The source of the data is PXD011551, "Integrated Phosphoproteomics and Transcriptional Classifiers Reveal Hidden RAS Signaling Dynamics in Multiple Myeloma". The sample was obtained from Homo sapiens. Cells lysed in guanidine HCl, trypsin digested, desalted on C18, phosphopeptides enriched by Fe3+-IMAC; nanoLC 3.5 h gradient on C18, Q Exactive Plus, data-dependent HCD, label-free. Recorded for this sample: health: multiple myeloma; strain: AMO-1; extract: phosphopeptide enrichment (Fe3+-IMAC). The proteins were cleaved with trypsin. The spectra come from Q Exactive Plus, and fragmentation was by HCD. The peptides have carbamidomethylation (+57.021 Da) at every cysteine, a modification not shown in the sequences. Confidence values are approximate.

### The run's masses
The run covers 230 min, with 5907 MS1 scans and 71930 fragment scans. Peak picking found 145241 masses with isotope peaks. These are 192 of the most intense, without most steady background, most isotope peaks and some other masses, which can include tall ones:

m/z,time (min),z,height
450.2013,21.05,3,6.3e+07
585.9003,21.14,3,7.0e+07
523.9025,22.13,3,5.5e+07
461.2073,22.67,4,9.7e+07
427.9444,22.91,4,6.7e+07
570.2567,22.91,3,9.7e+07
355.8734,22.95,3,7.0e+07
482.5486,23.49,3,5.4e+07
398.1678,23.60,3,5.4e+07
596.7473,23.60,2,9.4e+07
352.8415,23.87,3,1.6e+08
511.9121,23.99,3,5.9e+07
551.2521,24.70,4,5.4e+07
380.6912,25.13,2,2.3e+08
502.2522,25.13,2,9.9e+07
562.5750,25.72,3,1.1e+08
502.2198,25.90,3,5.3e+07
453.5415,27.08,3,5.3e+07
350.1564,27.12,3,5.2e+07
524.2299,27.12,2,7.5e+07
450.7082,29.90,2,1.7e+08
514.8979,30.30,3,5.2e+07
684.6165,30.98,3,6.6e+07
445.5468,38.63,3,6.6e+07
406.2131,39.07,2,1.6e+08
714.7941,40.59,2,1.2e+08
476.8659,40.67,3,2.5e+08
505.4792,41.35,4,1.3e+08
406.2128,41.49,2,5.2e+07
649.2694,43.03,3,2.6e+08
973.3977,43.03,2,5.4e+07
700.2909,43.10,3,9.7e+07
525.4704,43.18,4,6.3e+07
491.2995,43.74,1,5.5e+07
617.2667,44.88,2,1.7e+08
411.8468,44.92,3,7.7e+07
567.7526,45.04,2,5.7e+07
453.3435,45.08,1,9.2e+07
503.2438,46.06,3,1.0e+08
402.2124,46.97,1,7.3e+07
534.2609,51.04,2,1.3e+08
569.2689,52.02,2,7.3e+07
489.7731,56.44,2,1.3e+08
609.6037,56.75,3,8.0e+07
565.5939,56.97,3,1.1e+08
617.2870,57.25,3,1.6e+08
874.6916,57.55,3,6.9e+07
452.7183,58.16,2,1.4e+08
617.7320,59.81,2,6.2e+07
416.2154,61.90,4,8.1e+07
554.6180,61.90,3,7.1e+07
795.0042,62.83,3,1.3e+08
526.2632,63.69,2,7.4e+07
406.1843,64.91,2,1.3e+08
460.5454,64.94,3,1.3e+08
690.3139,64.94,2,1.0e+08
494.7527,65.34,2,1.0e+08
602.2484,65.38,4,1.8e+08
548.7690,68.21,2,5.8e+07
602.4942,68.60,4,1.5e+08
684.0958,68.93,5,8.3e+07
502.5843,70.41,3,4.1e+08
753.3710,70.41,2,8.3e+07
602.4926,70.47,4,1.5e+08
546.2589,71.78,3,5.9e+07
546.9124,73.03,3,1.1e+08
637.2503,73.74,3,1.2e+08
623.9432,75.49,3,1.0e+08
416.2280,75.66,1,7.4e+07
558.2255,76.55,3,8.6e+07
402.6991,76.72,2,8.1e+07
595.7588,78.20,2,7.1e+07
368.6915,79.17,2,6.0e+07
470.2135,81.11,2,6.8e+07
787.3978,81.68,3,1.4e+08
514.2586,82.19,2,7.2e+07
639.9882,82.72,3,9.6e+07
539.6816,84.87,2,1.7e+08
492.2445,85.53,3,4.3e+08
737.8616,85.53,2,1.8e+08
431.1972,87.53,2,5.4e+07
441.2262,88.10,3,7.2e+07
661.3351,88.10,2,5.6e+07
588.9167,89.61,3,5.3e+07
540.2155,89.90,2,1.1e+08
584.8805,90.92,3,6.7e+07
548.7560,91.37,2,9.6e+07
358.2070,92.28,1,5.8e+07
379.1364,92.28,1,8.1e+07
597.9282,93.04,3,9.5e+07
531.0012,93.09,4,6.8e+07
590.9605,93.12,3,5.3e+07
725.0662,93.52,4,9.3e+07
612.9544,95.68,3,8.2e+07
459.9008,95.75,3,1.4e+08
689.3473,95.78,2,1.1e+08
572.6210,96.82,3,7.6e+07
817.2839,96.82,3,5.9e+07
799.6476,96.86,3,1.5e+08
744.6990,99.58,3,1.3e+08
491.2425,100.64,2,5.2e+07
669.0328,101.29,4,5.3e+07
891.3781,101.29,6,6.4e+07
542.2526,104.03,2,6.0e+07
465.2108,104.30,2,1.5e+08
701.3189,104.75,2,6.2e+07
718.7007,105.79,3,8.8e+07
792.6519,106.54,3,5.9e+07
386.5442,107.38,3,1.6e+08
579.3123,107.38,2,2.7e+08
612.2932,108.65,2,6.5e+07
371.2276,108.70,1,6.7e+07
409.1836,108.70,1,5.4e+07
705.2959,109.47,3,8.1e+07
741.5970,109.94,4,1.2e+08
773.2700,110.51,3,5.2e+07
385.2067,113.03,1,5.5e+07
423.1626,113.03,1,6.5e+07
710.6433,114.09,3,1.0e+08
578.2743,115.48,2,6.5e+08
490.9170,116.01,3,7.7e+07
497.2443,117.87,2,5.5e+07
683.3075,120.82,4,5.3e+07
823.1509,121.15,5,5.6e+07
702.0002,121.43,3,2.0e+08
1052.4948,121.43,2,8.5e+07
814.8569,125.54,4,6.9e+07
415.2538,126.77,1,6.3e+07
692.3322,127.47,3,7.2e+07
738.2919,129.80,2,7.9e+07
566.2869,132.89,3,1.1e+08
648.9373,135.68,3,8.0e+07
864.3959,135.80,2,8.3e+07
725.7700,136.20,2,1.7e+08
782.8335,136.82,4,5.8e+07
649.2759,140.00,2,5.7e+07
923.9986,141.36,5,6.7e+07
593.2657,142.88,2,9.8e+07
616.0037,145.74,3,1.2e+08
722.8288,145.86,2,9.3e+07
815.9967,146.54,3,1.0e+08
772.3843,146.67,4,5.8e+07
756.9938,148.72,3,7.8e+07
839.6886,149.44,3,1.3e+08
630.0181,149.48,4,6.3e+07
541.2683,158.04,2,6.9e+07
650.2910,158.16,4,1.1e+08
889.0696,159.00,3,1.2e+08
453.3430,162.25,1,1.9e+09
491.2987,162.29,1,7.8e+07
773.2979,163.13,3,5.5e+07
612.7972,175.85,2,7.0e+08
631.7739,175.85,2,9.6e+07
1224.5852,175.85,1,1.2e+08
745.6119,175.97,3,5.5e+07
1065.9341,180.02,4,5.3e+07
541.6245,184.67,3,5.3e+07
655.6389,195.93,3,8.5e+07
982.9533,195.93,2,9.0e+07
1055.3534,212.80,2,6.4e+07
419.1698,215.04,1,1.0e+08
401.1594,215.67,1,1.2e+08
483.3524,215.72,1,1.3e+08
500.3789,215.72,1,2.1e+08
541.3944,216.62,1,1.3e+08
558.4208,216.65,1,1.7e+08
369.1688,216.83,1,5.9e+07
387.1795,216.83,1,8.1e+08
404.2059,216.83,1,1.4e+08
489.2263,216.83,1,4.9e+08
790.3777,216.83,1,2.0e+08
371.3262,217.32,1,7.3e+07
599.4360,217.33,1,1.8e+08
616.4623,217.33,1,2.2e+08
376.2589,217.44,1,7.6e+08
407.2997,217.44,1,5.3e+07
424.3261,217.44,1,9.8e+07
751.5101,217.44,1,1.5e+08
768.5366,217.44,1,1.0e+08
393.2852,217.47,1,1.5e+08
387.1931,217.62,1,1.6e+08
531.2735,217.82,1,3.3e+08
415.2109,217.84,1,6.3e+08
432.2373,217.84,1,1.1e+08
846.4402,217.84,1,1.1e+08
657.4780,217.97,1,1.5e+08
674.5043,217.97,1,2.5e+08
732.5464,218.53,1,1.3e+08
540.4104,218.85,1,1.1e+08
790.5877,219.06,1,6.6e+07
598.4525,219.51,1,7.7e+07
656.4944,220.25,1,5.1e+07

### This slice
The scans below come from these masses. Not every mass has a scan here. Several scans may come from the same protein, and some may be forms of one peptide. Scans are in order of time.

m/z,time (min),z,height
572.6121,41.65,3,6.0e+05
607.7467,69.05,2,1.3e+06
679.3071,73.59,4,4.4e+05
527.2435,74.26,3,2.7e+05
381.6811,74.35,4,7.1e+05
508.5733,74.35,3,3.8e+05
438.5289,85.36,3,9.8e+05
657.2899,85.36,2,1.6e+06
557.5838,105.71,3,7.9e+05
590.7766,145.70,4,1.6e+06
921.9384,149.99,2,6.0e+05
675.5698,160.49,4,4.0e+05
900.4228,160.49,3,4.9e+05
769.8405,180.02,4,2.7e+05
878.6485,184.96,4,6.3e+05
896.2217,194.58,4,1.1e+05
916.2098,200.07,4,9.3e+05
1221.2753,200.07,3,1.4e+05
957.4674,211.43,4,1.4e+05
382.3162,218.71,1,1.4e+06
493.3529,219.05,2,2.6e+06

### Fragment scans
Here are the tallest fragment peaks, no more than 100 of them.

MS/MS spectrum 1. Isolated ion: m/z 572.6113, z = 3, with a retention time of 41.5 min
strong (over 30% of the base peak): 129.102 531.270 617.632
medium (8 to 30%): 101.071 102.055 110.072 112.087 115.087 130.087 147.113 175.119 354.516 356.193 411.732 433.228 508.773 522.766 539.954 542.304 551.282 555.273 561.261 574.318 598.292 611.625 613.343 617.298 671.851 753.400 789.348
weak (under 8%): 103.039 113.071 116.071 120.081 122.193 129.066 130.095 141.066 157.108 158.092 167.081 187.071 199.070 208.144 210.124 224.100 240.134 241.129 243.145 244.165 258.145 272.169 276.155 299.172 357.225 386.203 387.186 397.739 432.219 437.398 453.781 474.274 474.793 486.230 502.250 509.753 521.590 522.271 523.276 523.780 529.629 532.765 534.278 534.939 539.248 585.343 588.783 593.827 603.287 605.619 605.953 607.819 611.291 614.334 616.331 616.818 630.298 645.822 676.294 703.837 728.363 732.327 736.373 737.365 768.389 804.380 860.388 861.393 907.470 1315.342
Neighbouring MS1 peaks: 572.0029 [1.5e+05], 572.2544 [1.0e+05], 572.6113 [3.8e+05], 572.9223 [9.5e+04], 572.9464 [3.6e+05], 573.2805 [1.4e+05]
Suggested sequence: RVTQGAAS(ph)PGHGIQEK - near certain
From: Sp110 nuclear body protein (SP110, Q9HB58)
Peak annotations:
- 129.102: y1-H2O+
- 551.282: b12-H3PO4++
- 539.954: parent-H3PO4+++
- 110.072: H immonium
- 147.113: y1+
- 356.193: y6++
- 522.766: b11-H3PO4++
- 753.400: b8-H3PO4+
- 130.087: y1-NH3+
- 112.087: R-NH3 immonium
- 101.071: Q immonium
- 613.343: b6+
- 102.055: E immonium
- 574.318: y5+
- 433.228: y8++
- 542.304: b5+
- 671.851: b14-H3PO4++
- 736.373: b15-H3PO4++
- 120.081: b2-NH3++
- 258.145: y2-H2O+
- 607.819: b13-H3PO4++
- 907.470: b10-H3PO4+
- 585.343: a6+
- 276.155: y2+
- 386.203: y3-H2O+
- 243.145: b4++
- 299.172: int. GIQ
- 357.225: b3+
- 387.186: y3-NH3+

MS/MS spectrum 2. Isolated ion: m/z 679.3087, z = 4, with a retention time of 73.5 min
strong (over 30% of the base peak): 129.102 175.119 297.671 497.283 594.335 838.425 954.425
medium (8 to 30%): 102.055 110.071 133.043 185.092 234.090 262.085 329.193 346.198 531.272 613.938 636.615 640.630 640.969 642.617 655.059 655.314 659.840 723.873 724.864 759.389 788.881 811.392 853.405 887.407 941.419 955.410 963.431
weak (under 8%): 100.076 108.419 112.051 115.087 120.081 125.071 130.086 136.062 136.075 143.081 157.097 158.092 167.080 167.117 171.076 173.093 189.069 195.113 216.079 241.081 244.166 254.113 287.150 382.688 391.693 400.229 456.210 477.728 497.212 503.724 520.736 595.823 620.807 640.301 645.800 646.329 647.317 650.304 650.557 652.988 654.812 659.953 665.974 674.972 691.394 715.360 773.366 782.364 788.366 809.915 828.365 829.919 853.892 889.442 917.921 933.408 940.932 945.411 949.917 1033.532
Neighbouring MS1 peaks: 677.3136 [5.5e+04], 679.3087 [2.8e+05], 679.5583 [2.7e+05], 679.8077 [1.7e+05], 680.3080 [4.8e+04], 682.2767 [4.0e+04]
Suggested sequence: SPS(ph)RDKEEEEEERPGTSPPPAPGR - likely or S(ph)PSRDKEEEEEERPGTSPPPAPGR - long shot
From: Very large A-kinase anchor protein (CRYBG3, Q68DQ2)
Peak annotations for the leading candidate:
- 497.283: y5+
- 594.335: y6+
- 297.671: y6++
- 175.119: y1+
- 963.431: b17-H3PO4++
- 346.198: y7++
- 788.881: y15++
- 102.055: E immonium
- 853.405: y16++
- 659.840: y13++
- 655.314: y18+++
- 185.092: b2+
- 329.193: y3+
- 157.097: a2+
- 654.812: parent-H3PO4++++
- 456.210: b8-H3PO4++
- 917.921: y17++
- 782.364: b7-H3PO4+
- 788.366: y21+++
- 828.365: b22+++
- 400.229: y4+
- 391.693: b7-H3PO4++
- 254.113: b3-H3PO4+
- 520.736: b9-H3PO4++
- 691.394: y7+
- 1033.532: y11+
- 195.113: int. PP
- 715.360: y14-H2O++
- 158.092: y1-NH3+
- 167.117: int. PP-CO
- 167.080: b2-H2O+

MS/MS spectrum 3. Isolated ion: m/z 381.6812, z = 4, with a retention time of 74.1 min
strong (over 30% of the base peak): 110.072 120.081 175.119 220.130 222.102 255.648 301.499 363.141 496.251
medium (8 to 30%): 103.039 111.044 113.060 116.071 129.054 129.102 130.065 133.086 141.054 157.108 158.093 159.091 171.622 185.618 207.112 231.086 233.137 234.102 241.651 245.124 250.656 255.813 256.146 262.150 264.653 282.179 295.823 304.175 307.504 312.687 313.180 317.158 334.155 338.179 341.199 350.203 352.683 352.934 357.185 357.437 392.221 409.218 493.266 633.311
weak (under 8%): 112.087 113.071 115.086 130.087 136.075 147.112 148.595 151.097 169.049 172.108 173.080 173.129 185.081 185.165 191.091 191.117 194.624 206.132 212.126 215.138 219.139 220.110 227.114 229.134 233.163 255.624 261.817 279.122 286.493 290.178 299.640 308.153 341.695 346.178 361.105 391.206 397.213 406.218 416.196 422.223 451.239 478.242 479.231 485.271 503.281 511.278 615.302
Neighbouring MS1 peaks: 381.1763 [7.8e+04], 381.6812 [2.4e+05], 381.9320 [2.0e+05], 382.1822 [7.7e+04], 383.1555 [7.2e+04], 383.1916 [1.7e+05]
Suggested sequence: RRGS(ph)APWHSFSR - near certain
From: Very large A-kinase anchor protein (CRYBG3, Q68DQ2)
Peak annotations:
- 110.072: H immonium
- 496.251: y4+
- 120.081: F immonium
- 255.648: b5-H3PO4++
- 220.130: b4-H3PO4++
- 175.119: y1+
- 159.091: W immonium
- 245.124: y2-NH3+
- 409.218: y3+
- 304.175: b6-H3PO4++
- 633.311: y5+
- 158.093: y1-NH3+
- 262.150: y2+
- 317.158: y5++
- 357.437: parent-H3PO4++++ isotope
- 357.185: parent-H3PO4++++
- 157.108: b2++
- 185.618: b3++
- 397.213: b7-H3PO4++
- 112.087: R-NH3 immonium
- 308.153: y5-H2O++
- 615.302: y5-H2O+
- 478.242: y4-H2O+
- 148.595: b2-NH3++
- 391.206: y3-H2O+

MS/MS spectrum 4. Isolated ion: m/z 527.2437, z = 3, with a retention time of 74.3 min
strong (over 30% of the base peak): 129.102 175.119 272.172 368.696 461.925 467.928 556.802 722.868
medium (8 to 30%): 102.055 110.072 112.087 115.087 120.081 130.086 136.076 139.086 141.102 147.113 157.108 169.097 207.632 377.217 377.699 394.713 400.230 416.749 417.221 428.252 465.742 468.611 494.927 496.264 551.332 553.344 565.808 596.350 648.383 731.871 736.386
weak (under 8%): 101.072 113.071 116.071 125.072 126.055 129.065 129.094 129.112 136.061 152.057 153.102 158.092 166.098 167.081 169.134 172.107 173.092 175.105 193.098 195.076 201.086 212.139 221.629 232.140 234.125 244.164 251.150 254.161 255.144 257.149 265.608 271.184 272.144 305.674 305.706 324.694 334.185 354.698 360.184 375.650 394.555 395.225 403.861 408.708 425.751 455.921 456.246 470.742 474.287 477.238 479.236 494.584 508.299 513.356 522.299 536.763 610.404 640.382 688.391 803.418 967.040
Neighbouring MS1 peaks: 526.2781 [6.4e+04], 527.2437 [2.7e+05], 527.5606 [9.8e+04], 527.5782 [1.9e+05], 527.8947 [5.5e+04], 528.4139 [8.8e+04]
Suggested sequence: RREAPGS(ph)PPLS(ph)PR - near certain
From: B-cell CLL/lymphoma 9-like protein (BCL9L, Q86UU0)
Peak annotations:
- 368.696: b7-H3PO4++
- 175.119: y1+
- 272.172: y2+
- 648.383: y6-H3PO4+
- 551.332: y5-H3PO4+
- 417.221: b8-H3PO4++
- 112.087: R-NH3 immonium
- 157.108: b2++
- 102.055: E immonium
- 496.264: b4-NH3+
- 736.386: b7-H3PO4+
- 158.092: y1-NH3+
- 334.185: b6++
- 494.584: parent-H3PO4+++
- 257.149: b4++
- 305.674: b5++
- 255.144: y2-NH3+
- 129.112: a1+
- 324.694: y6-H3PO4++
- 254.161: y2-H2O+
- 221.629: b3++

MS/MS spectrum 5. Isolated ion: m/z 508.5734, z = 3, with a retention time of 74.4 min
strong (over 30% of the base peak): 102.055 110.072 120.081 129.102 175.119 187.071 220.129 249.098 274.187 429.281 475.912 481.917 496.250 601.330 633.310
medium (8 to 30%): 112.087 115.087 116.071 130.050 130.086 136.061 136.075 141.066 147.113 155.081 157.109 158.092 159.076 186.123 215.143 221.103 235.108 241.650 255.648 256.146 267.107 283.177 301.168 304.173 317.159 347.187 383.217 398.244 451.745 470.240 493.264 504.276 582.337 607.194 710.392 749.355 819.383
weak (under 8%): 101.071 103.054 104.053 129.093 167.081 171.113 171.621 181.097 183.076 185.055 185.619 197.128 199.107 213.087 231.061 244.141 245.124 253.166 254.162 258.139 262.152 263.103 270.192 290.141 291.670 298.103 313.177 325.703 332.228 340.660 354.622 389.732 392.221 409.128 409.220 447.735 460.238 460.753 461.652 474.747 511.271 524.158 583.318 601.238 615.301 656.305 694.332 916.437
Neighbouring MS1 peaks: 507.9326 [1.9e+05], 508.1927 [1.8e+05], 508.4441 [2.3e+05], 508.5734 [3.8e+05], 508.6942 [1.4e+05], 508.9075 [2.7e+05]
The same neutral mass as scan 3, at another charge and at about the same time. The peaks in common include scan 3's b2++, b3++, y1+, y2+, y3+, y4+, y5+ and y5++.
Suggested sequence: RRGS(ph)APWHSFSR - near certain
From: Very large A-kinase anchor protein (CRYBG3, Q68DQ2)
Peak annotations:
- 110.072: H immonium
- 475.912: parent-H3PO4+++
- 120.081: F immonium
- 175.119: y1+
- 496.250: y4+
- 220.129: b4-H3PO4++
- 633.310: y5+
- 112.087: R-NH3 immonium
- 317.159: y5++
- 255.648: b5-H3PO4++
- 158.092: y1-NH3+
- 304.173: b6-H3PO4++
- 157.109: b2++
- 819.383: y6+
- 245.124: y2-NH3+
- 185.619: b3++
- 916.437: y7+
- 409.220: y3+
- 615.301: y5-H2O+
- 262.152: y2+
- 244.141: y2-H2O+

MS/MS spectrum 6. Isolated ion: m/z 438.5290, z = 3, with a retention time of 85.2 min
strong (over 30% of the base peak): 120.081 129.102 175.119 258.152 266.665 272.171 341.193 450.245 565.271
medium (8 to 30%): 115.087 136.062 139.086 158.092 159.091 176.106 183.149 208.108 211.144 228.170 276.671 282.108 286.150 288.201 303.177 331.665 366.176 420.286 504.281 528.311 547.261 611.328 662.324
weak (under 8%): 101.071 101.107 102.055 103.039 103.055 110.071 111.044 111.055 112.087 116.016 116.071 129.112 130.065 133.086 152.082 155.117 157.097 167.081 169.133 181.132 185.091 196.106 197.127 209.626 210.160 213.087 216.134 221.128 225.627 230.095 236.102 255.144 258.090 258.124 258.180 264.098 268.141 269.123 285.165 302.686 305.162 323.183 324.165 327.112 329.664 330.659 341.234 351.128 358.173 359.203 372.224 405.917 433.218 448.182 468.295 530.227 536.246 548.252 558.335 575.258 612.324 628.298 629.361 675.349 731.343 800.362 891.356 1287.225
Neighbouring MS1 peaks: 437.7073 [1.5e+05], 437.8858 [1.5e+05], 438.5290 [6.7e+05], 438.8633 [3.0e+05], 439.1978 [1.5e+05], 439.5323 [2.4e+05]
Suggested sequence: KVPCS(ph)PDFQR - near certain
From: Very large A-kinase anchor protein (CRYBG3, Q68DQ2)
Peak annotations:
- 120.081: F immonium
- 450.245: y3+
- 175.119: y1+
- 565.271: y4+
- 303.177: y2+
- 211.144: b2-NH3+
- 662.324: y5+
- 286.150: y2-NH3+
- 366.176: y6-H3PO4++
- 331.665: y5++
- 228.170: b2+
- 158.092: y1-NH3+
- 547.261: y4-H2O+
- 731.343: y6-H3PO4+
- 210.160: b2-H2O+
- 112.087: R-NH3 immonium
- 285.165: y2-H2O+
- 129.112: R immonium
- 101.071: Q immonium
- 225.627: y3++
- 433.218: y3-NH3+
- 101.107: a1+

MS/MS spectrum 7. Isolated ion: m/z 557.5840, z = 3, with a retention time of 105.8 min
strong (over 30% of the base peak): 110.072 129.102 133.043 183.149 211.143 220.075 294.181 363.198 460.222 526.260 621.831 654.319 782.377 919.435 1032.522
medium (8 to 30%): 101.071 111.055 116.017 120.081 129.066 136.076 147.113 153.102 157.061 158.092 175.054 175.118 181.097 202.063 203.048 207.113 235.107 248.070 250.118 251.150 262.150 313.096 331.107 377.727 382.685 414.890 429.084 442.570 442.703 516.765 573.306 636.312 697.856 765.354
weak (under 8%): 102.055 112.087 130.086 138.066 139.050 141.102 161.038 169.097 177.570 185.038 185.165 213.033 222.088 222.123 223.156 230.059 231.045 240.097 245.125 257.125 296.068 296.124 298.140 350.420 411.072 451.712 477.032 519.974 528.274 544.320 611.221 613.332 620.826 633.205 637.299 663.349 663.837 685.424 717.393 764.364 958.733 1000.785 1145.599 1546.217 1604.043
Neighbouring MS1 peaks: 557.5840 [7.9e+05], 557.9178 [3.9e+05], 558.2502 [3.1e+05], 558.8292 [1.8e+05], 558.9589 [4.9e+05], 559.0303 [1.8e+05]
Suggested sequence: CST(ph)PLLHQQYTSR - near certain
From: Chromodomain-helicase-DNA-binding protein 8 (CHD8, Q9HCK8)
Peak annotations:
- 110.072: H immonium
- 782.377: y6+
- 460.222: y7++
- 919.435: y7+
- 133.043: a1+
- 621.831: y10++
- 526.260: y4+
- 654.319: y5+
- 363.198: y3+
- 211.143: int. PL
- 1032.522: y8+
- 183.149: int. PL-CO
- 220.075: a2+
- 175.118: y1+
- 516.765: y8++
- 136.076: Y immonium
- 251.150: int. LH
- 331.107: b3-H3PO4+
- 262.150: y2+
- 248.070: b2+
- 429.084: b3+
- 101.071: Q immonium
- 158.092: y1-NH3+
- 382.685: y6-H2O++
- 414.890: y10+++
- 573.306: y9++
- 765.354: y6-NH3+
- 636.312: y5-H2O+
- 1145.599: y9+
- 451.712: y7-NH3++
- 637.299: y5-NH3+
- 764.364: y6-H2O+
- 223.156: int. LH-CO
- 663.349: y11-H3PO4++
- 112.087: R-NH3 immonium
- 257.125: int. QQ
- 230.059: b2-H2O+
- 245.125: y2-NH3+
- 411.072: b3-H2O+

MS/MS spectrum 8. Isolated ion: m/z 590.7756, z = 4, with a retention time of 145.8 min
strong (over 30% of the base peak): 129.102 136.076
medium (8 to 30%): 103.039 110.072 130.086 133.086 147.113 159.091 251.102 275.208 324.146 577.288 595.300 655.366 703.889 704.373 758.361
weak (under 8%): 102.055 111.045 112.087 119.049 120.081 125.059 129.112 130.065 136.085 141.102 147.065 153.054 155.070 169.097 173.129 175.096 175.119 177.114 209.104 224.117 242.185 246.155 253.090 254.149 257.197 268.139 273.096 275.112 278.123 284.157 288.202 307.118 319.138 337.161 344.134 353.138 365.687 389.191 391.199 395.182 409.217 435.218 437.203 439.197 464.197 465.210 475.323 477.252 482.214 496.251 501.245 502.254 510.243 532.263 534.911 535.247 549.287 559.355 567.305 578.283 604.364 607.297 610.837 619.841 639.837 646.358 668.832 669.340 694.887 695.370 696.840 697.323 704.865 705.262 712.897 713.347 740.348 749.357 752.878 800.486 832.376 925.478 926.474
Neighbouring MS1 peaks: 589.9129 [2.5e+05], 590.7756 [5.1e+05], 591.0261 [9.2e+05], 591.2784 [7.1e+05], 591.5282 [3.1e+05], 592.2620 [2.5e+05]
Suggested sequence: WHASLYPASGRS(ph)S(ph)PVESLKK - toss-up or WHASLYPAS(ph)GRSS(ph)PVESLKK - toss-up or WHASLYPAS(ph)GRS(ph)SPVESLKK - long shot
From: Eukaryotic translation initiation factor 4E transporter (EIF4ENIF1, Q9NRA8)
Peak annotations for the leading candidate:
- 136.076: Y immonium
- 129.102: y1-H2O+
- 324.146: b2+
- 110.072: H immonium
- 595.300: b5+
- 147.113: y1+
- 577.288: b5-H2O+
- 159.091: W immonium
- 275.208: y2+
- 758.361: b6+
- 130.086: y1-NH3+
- 567.305: a5+
- 395.182: b3+
- 800.486: y7+
- 475.323: y4+
- 482.214: b4+
- 669.340: y12-H3PO4++ isotope
- 752.878: y14-H3PO4++
- 668.832: y12-H3PO4++
- 409.217: int. HASL
- 604.364: y5+
- 465.210: b12+++
- 257.197: y2-H2O+
- 102.055: E immonium
- 112.087: R-NH3 immonium
- 534.911: y14+++
- 129.112: R immonium
- 740.348: b6-H2O+

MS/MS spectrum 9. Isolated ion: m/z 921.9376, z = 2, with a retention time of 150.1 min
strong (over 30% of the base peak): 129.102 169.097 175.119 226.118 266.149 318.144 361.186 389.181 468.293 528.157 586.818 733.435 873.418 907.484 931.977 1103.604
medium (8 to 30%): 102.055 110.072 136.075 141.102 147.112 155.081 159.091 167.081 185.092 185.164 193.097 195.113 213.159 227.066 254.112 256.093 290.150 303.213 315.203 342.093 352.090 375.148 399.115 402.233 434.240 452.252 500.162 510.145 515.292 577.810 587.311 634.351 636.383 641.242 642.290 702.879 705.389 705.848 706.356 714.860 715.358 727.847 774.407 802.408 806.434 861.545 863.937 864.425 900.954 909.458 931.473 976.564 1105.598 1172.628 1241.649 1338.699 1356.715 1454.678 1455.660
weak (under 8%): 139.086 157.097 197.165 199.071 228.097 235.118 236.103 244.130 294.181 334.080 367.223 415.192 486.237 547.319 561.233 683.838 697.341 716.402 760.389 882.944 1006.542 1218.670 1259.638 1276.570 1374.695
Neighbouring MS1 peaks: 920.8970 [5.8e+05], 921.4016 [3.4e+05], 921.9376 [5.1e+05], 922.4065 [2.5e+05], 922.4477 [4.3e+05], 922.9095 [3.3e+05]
Suggested sequence: APGYPSS(ph)PVTTASGTTLR - near certain
From: Chromodomain-helicase-DNA-binding protein 8 (CHD8, Q9HCK8)
Peak annotations:
- 361.186: a4+
- 1103.604: y11+
- 226.118: b3+
- 907.484: y9+
- 586.818: y12-H3PO4++
- 389.181: b4+
- 175.119: y1+
- 318.144: int. PGY
- 169.097: b2+
- 141.102: a2+
- 1356.715: y14-H3PO4+
- 806.434: y8+
- 727.847: y14++
- 136.075: Y immonium
- 352.090: int. PSS(ph)
- 705.389: y7+
- 634.351: y6+
- 1172.628: y12-H3PO4+
- 642.290: b7-H3PO4+
- 1454.678: y14+
- 547.319: y5+
- 1006.542: y10+
- 760.389: y15-H3PO4++
- 486.237: b5+
- 334.080: int. PSS(ph)-H2O

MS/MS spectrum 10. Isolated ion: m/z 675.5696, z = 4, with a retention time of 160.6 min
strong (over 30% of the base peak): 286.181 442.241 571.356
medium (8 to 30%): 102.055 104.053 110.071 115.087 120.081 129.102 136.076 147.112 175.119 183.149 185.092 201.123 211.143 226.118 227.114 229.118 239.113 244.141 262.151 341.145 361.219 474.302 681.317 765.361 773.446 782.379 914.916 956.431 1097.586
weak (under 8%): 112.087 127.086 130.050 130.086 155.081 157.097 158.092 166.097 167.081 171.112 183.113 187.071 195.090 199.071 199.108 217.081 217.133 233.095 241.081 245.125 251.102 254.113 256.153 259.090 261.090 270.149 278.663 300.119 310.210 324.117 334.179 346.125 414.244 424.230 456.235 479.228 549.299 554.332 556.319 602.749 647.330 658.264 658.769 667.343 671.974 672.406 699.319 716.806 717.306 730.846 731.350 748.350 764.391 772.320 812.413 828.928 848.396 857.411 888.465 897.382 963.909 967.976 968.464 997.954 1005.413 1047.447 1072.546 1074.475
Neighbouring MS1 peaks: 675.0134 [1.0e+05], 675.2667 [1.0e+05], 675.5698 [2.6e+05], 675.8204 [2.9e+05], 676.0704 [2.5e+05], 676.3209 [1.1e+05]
Suggested sequence: SRPTPQDYEMRVS(ph)PSDTTPLVSR - near certain
From: Chromodomain-helicase-DNA-binding protein 8 (CHD8, Q9HCK8)
Peak annotations:
- 571.356: y5+
- 286.181: y5++
- 442.241: b4+
- 102.055: E immonium
- 765.361: b7-NH3+
- 136.076: Y immonium
- 782.379: b7+
- 474.302: y4+
- 361.219: y3+
- 175.119: y1+
- 227.114: b2-NH3+
- 183.149: int. PL-CO
- 914.916: b16-H3PO4++
- 185.092: int. PS
- 211.143: int. PL
- 244.141: b2+
- 681.317: b11++
- 341.145: int. PQD
- 262.151: y2+
- 773.446: y7+
- 104.053: M immonium
- 226.118: int. PQ
- 167.081: int. PS-H2O
- 245.125: y2-NH3+
- 199.071: int. DT-H2O
- 261.090: int. EM
- 217.081: int. DT
- 672.406: y6+
- 270.149: b5++
- 424.230: b4-H2O+
- 857.411: b15-H3PO4++
- 233.095: int. EM-CO
- 667.343: b6+
- 731.350: b12++ isotope
- 554.332: y5-NH3+
- 171.112: int. PT-CO
- 967.976: y17-H3PO4++
- 963.909: b16++
- 157.097: int. PS-CO
- 199.108: int. PT
- 1074.475: b9+
- 310.210: int. PLV
- 828.928: y15-H3PO4++
- 158.092: y1-NH3+
- 730.846: b12++
- 1072.546: y10+
- 1005.413: b17-H2O++
- 300.119: int. PSD
- 764.391: y14-H3PO4++
- 334.179: b6++
- 414.244: a4+
- 112.087: R-NH3 immonium
- 897.382: b15-H2O++
- 888.465: y8+

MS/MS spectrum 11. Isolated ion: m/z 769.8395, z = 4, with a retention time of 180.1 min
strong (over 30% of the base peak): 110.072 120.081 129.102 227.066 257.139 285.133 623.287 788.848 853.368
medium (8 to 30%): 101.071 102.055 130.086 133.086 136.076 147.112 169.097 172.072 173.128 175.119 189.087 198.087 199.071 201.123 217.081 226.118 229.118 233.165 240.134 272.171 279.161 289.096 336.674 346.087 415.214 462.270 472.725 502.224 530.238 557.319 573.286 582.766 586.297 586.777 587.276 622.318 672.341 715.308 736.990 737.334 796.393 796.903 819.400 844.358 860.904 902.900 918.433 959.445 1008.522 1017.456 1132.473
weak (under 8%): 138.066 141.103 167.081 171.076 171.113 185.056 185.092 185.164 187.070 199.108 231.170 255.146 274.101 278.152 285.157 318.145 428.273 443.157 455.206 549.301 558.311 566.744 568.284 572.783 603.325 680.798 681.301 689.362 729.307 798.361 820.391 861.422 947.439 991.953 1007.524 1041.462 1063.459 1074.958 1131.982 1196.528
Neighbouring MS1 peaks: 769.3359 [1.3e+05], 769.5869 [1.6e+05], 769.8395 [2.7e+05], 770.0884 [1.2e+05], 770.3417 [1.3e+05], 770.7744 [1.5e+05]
Suggested sequence: HFSTLKDDDLVEFS(ph)DLESEDDERPR isolated at M+2 - near certain
From: Chromodomain-helicase-DNA-binding protein 8 (CHD8, Q9HCK8)
Peak annotations:
- 110.072: H immonium
- 120.081: F immonium
- 285.133: b2+
- 623.287: y10++
- 788.848: y13-H3PO4++
- 257.139: a2+
- 853.368: y14-H3PO4++
- 272.171: y2+
- 279.161: y4++
- 902.900: y15-H3PO4++
- 102.055: E immonium
- 175.119: y1+
- 199.071: int. ES-H2O
- 530.238: b9++
- 217.081: int. ES
- 557.319: y4+
- 472.725: b8++
- 201.123: int. DL-CO
- 502.224: y8++
- 336.674: y5++
- 715.308: y12-H3PO4++
- 189.087: int. ST
- 586.297: b5+
- 959.445: y16-H3PO4++
- 587.276: b10++ isotope
- 229.118: int. DL
- 1132.473: y9+
- 346.087: int. DDD
- 672.341: y5+
- 415.214: b7++
- 586.777: b10++
- 568.284: b5-H2O+
- 455.206: b4-H2O+
- 171.076: int. ST-H2O
- 1131.982: y19-H3PO4++
- 428.273: y3+
- 1041.462: b9-H2O+
- 566.744: y9++
- 681.301: y11++ isotope
- 255.146: y2-NH3+
- 680.798: y11++

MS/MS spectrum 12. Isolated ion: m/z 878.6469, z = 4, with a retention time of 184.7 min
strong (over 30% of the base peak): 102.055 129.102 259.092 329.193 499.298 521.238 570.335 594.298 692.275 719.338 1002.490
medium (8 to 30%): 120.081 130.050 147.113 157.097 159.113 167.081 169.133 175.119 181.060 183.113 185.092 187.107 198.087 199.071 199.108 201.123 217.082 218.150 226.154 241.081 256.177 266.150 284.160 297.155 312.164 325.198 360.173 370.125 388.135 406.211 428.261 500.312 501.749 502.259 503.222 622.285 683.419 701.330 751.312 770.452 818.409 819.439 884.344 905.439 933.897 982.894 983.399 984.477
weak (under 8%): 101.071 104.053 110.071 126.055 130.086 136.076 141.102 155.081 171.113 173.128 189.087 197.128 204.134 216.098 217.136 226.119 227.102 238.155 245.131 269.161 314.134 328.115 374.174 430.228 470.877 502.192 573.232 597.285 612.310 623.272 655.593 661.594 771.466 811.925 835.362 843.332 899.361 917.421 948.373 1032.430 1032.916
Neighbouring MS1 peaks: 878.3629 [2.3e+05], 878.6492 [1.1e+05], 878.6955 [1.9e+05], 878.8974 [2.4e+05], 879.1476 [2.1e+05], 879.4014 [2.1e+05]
Suggested sequence: EEEEEERPGTSPPPAPGRSAASVEN(deam)EPMSTSQK - long shot or EEEEEERPGTSPPPAPGRSAASVENEPMSTSQ(deam)K - long shot or EEEEEERPGTSPPPAPGRSAASVENEPMSTSQK isolated at M+1 - long shot
From: Very large A-kinase anchor protein (CRYBG3, Q68DQ2), if the peptide is right
Peak annotations for the leading candidate:
- 129.102: y1-H2O+
- 259.092: b2+
- 102.055: a1+
- 241.081: b2-H2O+
- 147.113: y1+
- 388.135: b3+
- 370.125: b3-H2O+
- 503.222: y9-NH3++
- 101.071: Q immonium
- 104.053: M immonium
- 130.086: y1-NH3+

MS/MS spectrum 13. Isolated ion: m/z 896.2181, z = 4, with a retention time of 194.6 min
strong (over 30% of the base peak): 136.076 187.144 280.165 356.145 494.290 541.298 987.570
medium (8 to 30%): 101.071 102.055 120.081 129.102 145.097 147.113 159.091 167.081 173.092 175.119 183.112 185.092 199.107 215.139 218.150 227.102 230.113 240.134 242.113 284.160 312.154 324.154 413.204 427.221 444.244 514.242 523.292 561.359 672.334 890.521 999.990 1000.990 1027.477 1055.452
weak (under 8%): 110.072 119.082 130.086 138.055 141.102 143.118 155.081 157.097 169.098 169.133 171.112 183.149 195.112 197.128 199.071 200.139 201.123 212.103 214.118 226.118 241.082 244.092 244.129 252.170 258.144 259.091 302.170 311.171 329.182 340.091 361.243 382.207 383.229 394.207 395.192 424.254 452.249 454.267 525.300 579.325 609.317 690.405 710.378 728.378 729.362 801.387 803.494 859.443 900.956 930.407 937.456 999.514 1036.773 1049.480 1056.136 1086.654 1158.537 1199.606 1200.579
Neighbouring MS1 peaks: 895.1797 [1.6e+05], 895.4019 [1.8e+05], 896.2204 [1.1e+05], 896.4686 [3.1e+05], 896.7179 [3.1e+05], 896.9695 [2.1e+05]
Suggested sequence: TAS(ph)PLPLRPDAPVEKSPEETATQVPSLESLTLK - likely or TASPLPLRPDAPVEKS(ph)PEETATQVPSLESLTLK - long shot
From: Chromodomain-helicase-DNA-binding protein 8 (CHD8, Q9HCK8)
Peak annotations for the leading candidate:
- 541.298: int. PVEKS
- 987.570: y9+
- 494.290: y9++
- 356.145: int. PEE
- 129.102: y1-H2O+
- 173.092: b2+
- 101.071: Q immonium
- 284.160: int. VPS
- 444.244: int. VEKS
- 147.113: y1+
- 102.055: E immonium
- 145.097: a2+
- 890.521: y8+
- 242.113: b3-H3PO4+
- 561.359: y5+
- 427.221: int. PSLE
- 155.081: b2-H2O+
- 803.494: y7+
- 302.170: int. SLT
- 340.091: b3+
- 329.182: int. TQV
- 690.405: y6+
- 579.325: int. PLRPD
- 1199.606: b23-H3PO4++
- 130.086: y1-NH3+
- 454.267: int. PVEK
- 361.243: y3+
- 1086.654: y10+
- 311.171: int. TQV-H2O
- 452.249: b5-H3PO4+

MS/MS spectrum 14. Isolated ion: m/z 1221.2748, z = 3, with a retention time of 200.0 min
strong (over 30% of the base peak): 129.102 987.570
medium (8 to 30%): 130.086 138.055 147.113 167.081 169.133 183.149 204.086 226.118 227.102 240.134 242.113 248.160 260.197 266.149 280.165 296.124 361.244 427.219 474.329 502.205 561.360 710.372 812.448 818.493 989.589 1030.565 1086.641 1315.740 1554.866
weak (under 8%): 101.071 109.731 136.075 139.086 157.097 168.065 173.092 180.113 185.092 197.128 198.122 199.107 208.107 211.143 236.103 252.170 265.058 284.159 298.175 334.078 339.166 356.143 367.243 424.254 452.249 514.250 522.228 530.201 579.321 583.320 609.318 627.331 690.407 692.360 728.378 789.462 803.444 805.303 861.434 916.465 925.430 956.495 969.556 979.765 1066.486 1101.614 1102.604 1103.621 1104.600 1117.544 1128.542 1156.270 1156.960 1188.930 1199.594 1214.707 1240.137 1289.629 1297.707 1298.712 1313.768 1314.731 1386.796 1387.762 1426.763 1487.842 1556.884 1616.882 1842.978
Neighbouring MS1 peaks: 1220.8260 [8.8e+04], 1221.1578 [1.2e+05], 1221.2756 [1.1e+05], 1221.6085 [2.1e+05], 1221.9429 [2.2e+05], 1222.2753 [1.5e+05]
Suggested sequence: TAS(ph)PLPLRPDAPVEKS(ph)PEETATQVPSLESLTLK - very likely
From: Chromodomain-helicase-DNA-binding protein 8 (CHD8, Q9HCK8)
Peak annotations:
- 987.570: y9+
- 129.102: y1-H2O+
- 280.165: int. PSL-H2O
- 147.113: y1+
- 361.244: y3+
- 1030.565: b10-H3PO4+
- 169.133: int. PV-CO
- 561.360: y5+
- 427.219: int. PSLE
- 1315.740: y12+
- 167.081: int. PS-H2O
- 1554.866: b15-H3PO4+
- 130.086: y1-NH3+
- 1086.641: y10+
- 260.197: y2+
- 227.102: int. PE
- 266.149: int. VPS-H2O
- 242.113: b3-H3PO4+
- 474.329: y4+
- 818.493: b8-H3PO4+
- 183.149: int. PL-CO
- 185.092: int. PS
- 339.166: b4-H3PO4+
- 1426.763: b14-H3PO4+
- 1128.542: b10+
- 1386.796: y13+
- 1101.614: b11-H3PO4+
- 356.143: int. PEE
- 452.249: b5-H3PO4+
- 1487.842: y14+
- 514.250: int. PSLES
- 956.495: y18-H3PO4++
- 690.407: y6+
- 173.092: b2+
- 197.128: int. PV
- 1199.594: b11+
- 969.556: y9-H2O+
- 916.465: b8+
- 1616.882: y15+
- 1214.707: y11+
- 1842.978: y17+
- 101.071: Q immonium
- 367.243: int. PLR
- 199.107: int. PE-CO
- 211.143: int. PL
- 265.058: int. S(ph)P
- 298.175: int. PSL
- 1298.712: y12-NH3+
- 861.434: b16-H3PO4++
- 579.321: int. PLRPD
- 627.331: int. PSLESL
- 1297.707: b13-H3PO4+
- 284.159: int. VPS
- 157.097: int. PS-CO

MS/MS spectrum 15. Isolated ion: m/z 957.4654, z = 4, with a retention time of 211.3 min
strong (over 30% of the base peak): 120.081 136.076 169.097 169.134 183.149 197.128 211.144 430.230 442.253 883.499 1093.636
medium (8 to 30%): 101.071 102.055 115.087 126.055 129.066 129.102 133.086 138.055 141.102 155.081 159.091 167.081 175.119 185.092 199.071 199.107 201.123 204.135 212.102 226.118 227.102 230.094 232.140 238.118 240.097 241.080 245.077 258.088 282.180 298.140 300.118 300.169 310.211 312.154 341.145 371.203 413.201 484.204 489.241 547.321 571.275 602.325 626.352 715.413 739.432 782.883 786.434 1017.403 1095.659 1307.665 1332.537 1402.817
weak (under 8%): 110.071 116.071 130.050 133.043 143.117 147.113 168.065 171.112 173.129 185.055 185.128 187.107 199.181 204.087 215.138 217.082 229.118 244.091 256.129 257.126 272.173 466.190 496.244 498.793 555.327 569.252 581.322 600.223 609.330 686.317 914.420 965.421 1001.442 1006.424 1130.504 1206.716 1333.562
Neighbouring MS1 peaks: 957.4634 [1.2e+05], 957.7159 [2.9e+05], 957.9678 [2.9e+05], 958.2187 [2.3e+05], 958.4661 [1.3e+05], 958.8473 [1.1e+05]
Suggested sequence: VSEPGTSSQQSDEILSES(ph)PSPSDPVLPLPALIQEGR - long shot or VSEPGTSSQQSDEILSESPS(ph)PSDPVLPLPALIQEGR - long shot or VSEPGTSSQQSDEILS(ph)ESPSPSDPVLPLPALIQEGR - long shot or VSEPGTSSQQSDEILSESPSPS(ph)DPVLPLPALIQEGR - long shot
From: Sp110 nuclear body protein (SP110, Q9HB58), if the peptide is right
Peak annotations for the leading candidate:
- 1093.636: y10+
- 883.499: y8+
- 442.253: y8++
- 169.097: b2-H2O+
- 102.055: E immonium
- 300.118: int. PSD
- 312.154: int. DPV
- 298.140: b3-H2O+
- 602.325: y5+
- 715.413: y6+
- 175.119: y1+
- 282.180: int. LPA
- 232.140: y2+
- 489.241: y4+
- 310.211: int. PVL
- 484.204: int. PSPSD
- 413.201: b4+
- 101.071: Q immonium
- 571.275: b6+
- 547.321: y10++
- 238.118: int. PGT-H2O
- 1206.716: y11+
- 187.107: b2+
- 256.129: int. PGT
- 498.793: y9++
- 1001.442: b10+

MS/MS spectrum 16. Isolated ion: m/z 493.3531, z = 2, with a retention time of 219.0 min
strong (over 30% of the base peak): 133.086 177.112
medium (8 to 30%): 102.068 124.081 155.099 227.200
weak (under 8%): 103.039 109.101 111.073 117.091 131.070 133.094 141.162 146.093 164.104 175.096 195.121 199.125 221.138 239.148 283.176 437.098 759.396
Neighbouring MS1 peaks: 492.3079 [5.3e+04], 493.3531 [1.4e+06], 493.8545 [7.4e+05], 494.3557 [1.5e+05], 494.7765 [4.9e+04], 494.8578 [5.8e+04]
Suggested sequence: unidentified

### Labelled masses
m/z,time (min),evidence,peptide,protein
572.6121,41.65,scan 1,RVTQGAAS(ph)PGHGIQEK,SP110
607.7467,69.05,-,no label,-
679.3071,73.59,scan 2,SPS(ph)RDKEEEEEERPGTSPPPAPGR (site uncertain),CRYBG3
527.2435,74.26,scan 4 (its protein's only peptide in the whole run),RREAPGS(ph)PPLS(ph)PR,BCL9L (rests on one peptide)
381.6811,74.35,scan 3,RRGS(ph)APWHSFSR,CRYBG3
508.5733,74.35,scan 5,RRGS(ph)APWHSFSR,CRYBG3
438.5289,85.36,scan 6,KVPCS(ph)PDFQR,CRYBG3
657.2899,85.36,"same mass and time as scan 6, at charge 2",KVPCS(ph)PDFQR,CRYBG3
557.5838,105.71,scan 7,CST(ph)PLLHQQYTSR,CHD8
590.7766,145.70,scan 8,WHASLYPASGRS(ph)S(ph)PVESLKK (site uncertain),EIF4ENIF1
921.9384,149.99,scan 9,APGYPSS(ph)PVTTASGTTLR,CHD8
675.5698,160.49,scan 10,SRPTPQDYEMRVS(ph)PSDTTPLVSR,CHD8
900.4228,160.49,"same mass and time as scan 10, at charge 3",SRPTPQDYEMRVS(ph)PSDTTPLVSR,CHD8
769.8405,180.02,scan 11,HFSTLKDDDLVEFS(ph)DLESEDDERPR isolated at M+2,CHD8
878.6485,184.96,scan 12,EEEEEERPGTSPPPAPGRSAASVEN(deam)EPMSTSQK (only a guess),"CRYBG3, if the peptide is right"
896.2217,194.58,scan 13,TAS(ph)PLPLRPDAPVEKSPEETATQVPSLESLTLK (site uncertain),CHD8
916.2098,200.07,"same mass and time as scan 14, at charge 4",TAS(ph)PLPLRPDAPVEKS(ph)PEETATQVPSLESLTLK,CHD8
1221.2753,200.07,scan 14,TAS(ph)PLPLRPDAPVEKS(ph)PEETATQVPSLESLTLK,CHD8
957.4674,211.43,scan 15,VSEPGTSSQQSDEILSES(ph)PSPSDPVLPLPALIQEGR (only a guess),"SP110, if the peptide is right"
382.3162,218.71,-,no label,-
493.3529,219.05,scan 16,no label,-

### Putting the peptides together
- Scans 2, 3, 5 and 6: 3 peptides of Very large A-kinase anchor protein (CRYBG3, Q68DQ2). These scans cover residues 6-17, 23-46 and 391-400 of its 2970 residues. Scan 12 may belong here too.
- Scans 7, 9, 10, 11, 13 and 14: 5 peptides of Chromodomain-helicase-DNA-binding protein 8 (CHD8, Q9HCK8). These scans cover residues 1407-1431, 1980-2025, 2034-2056 and 2513-2530 of its 2581 residues.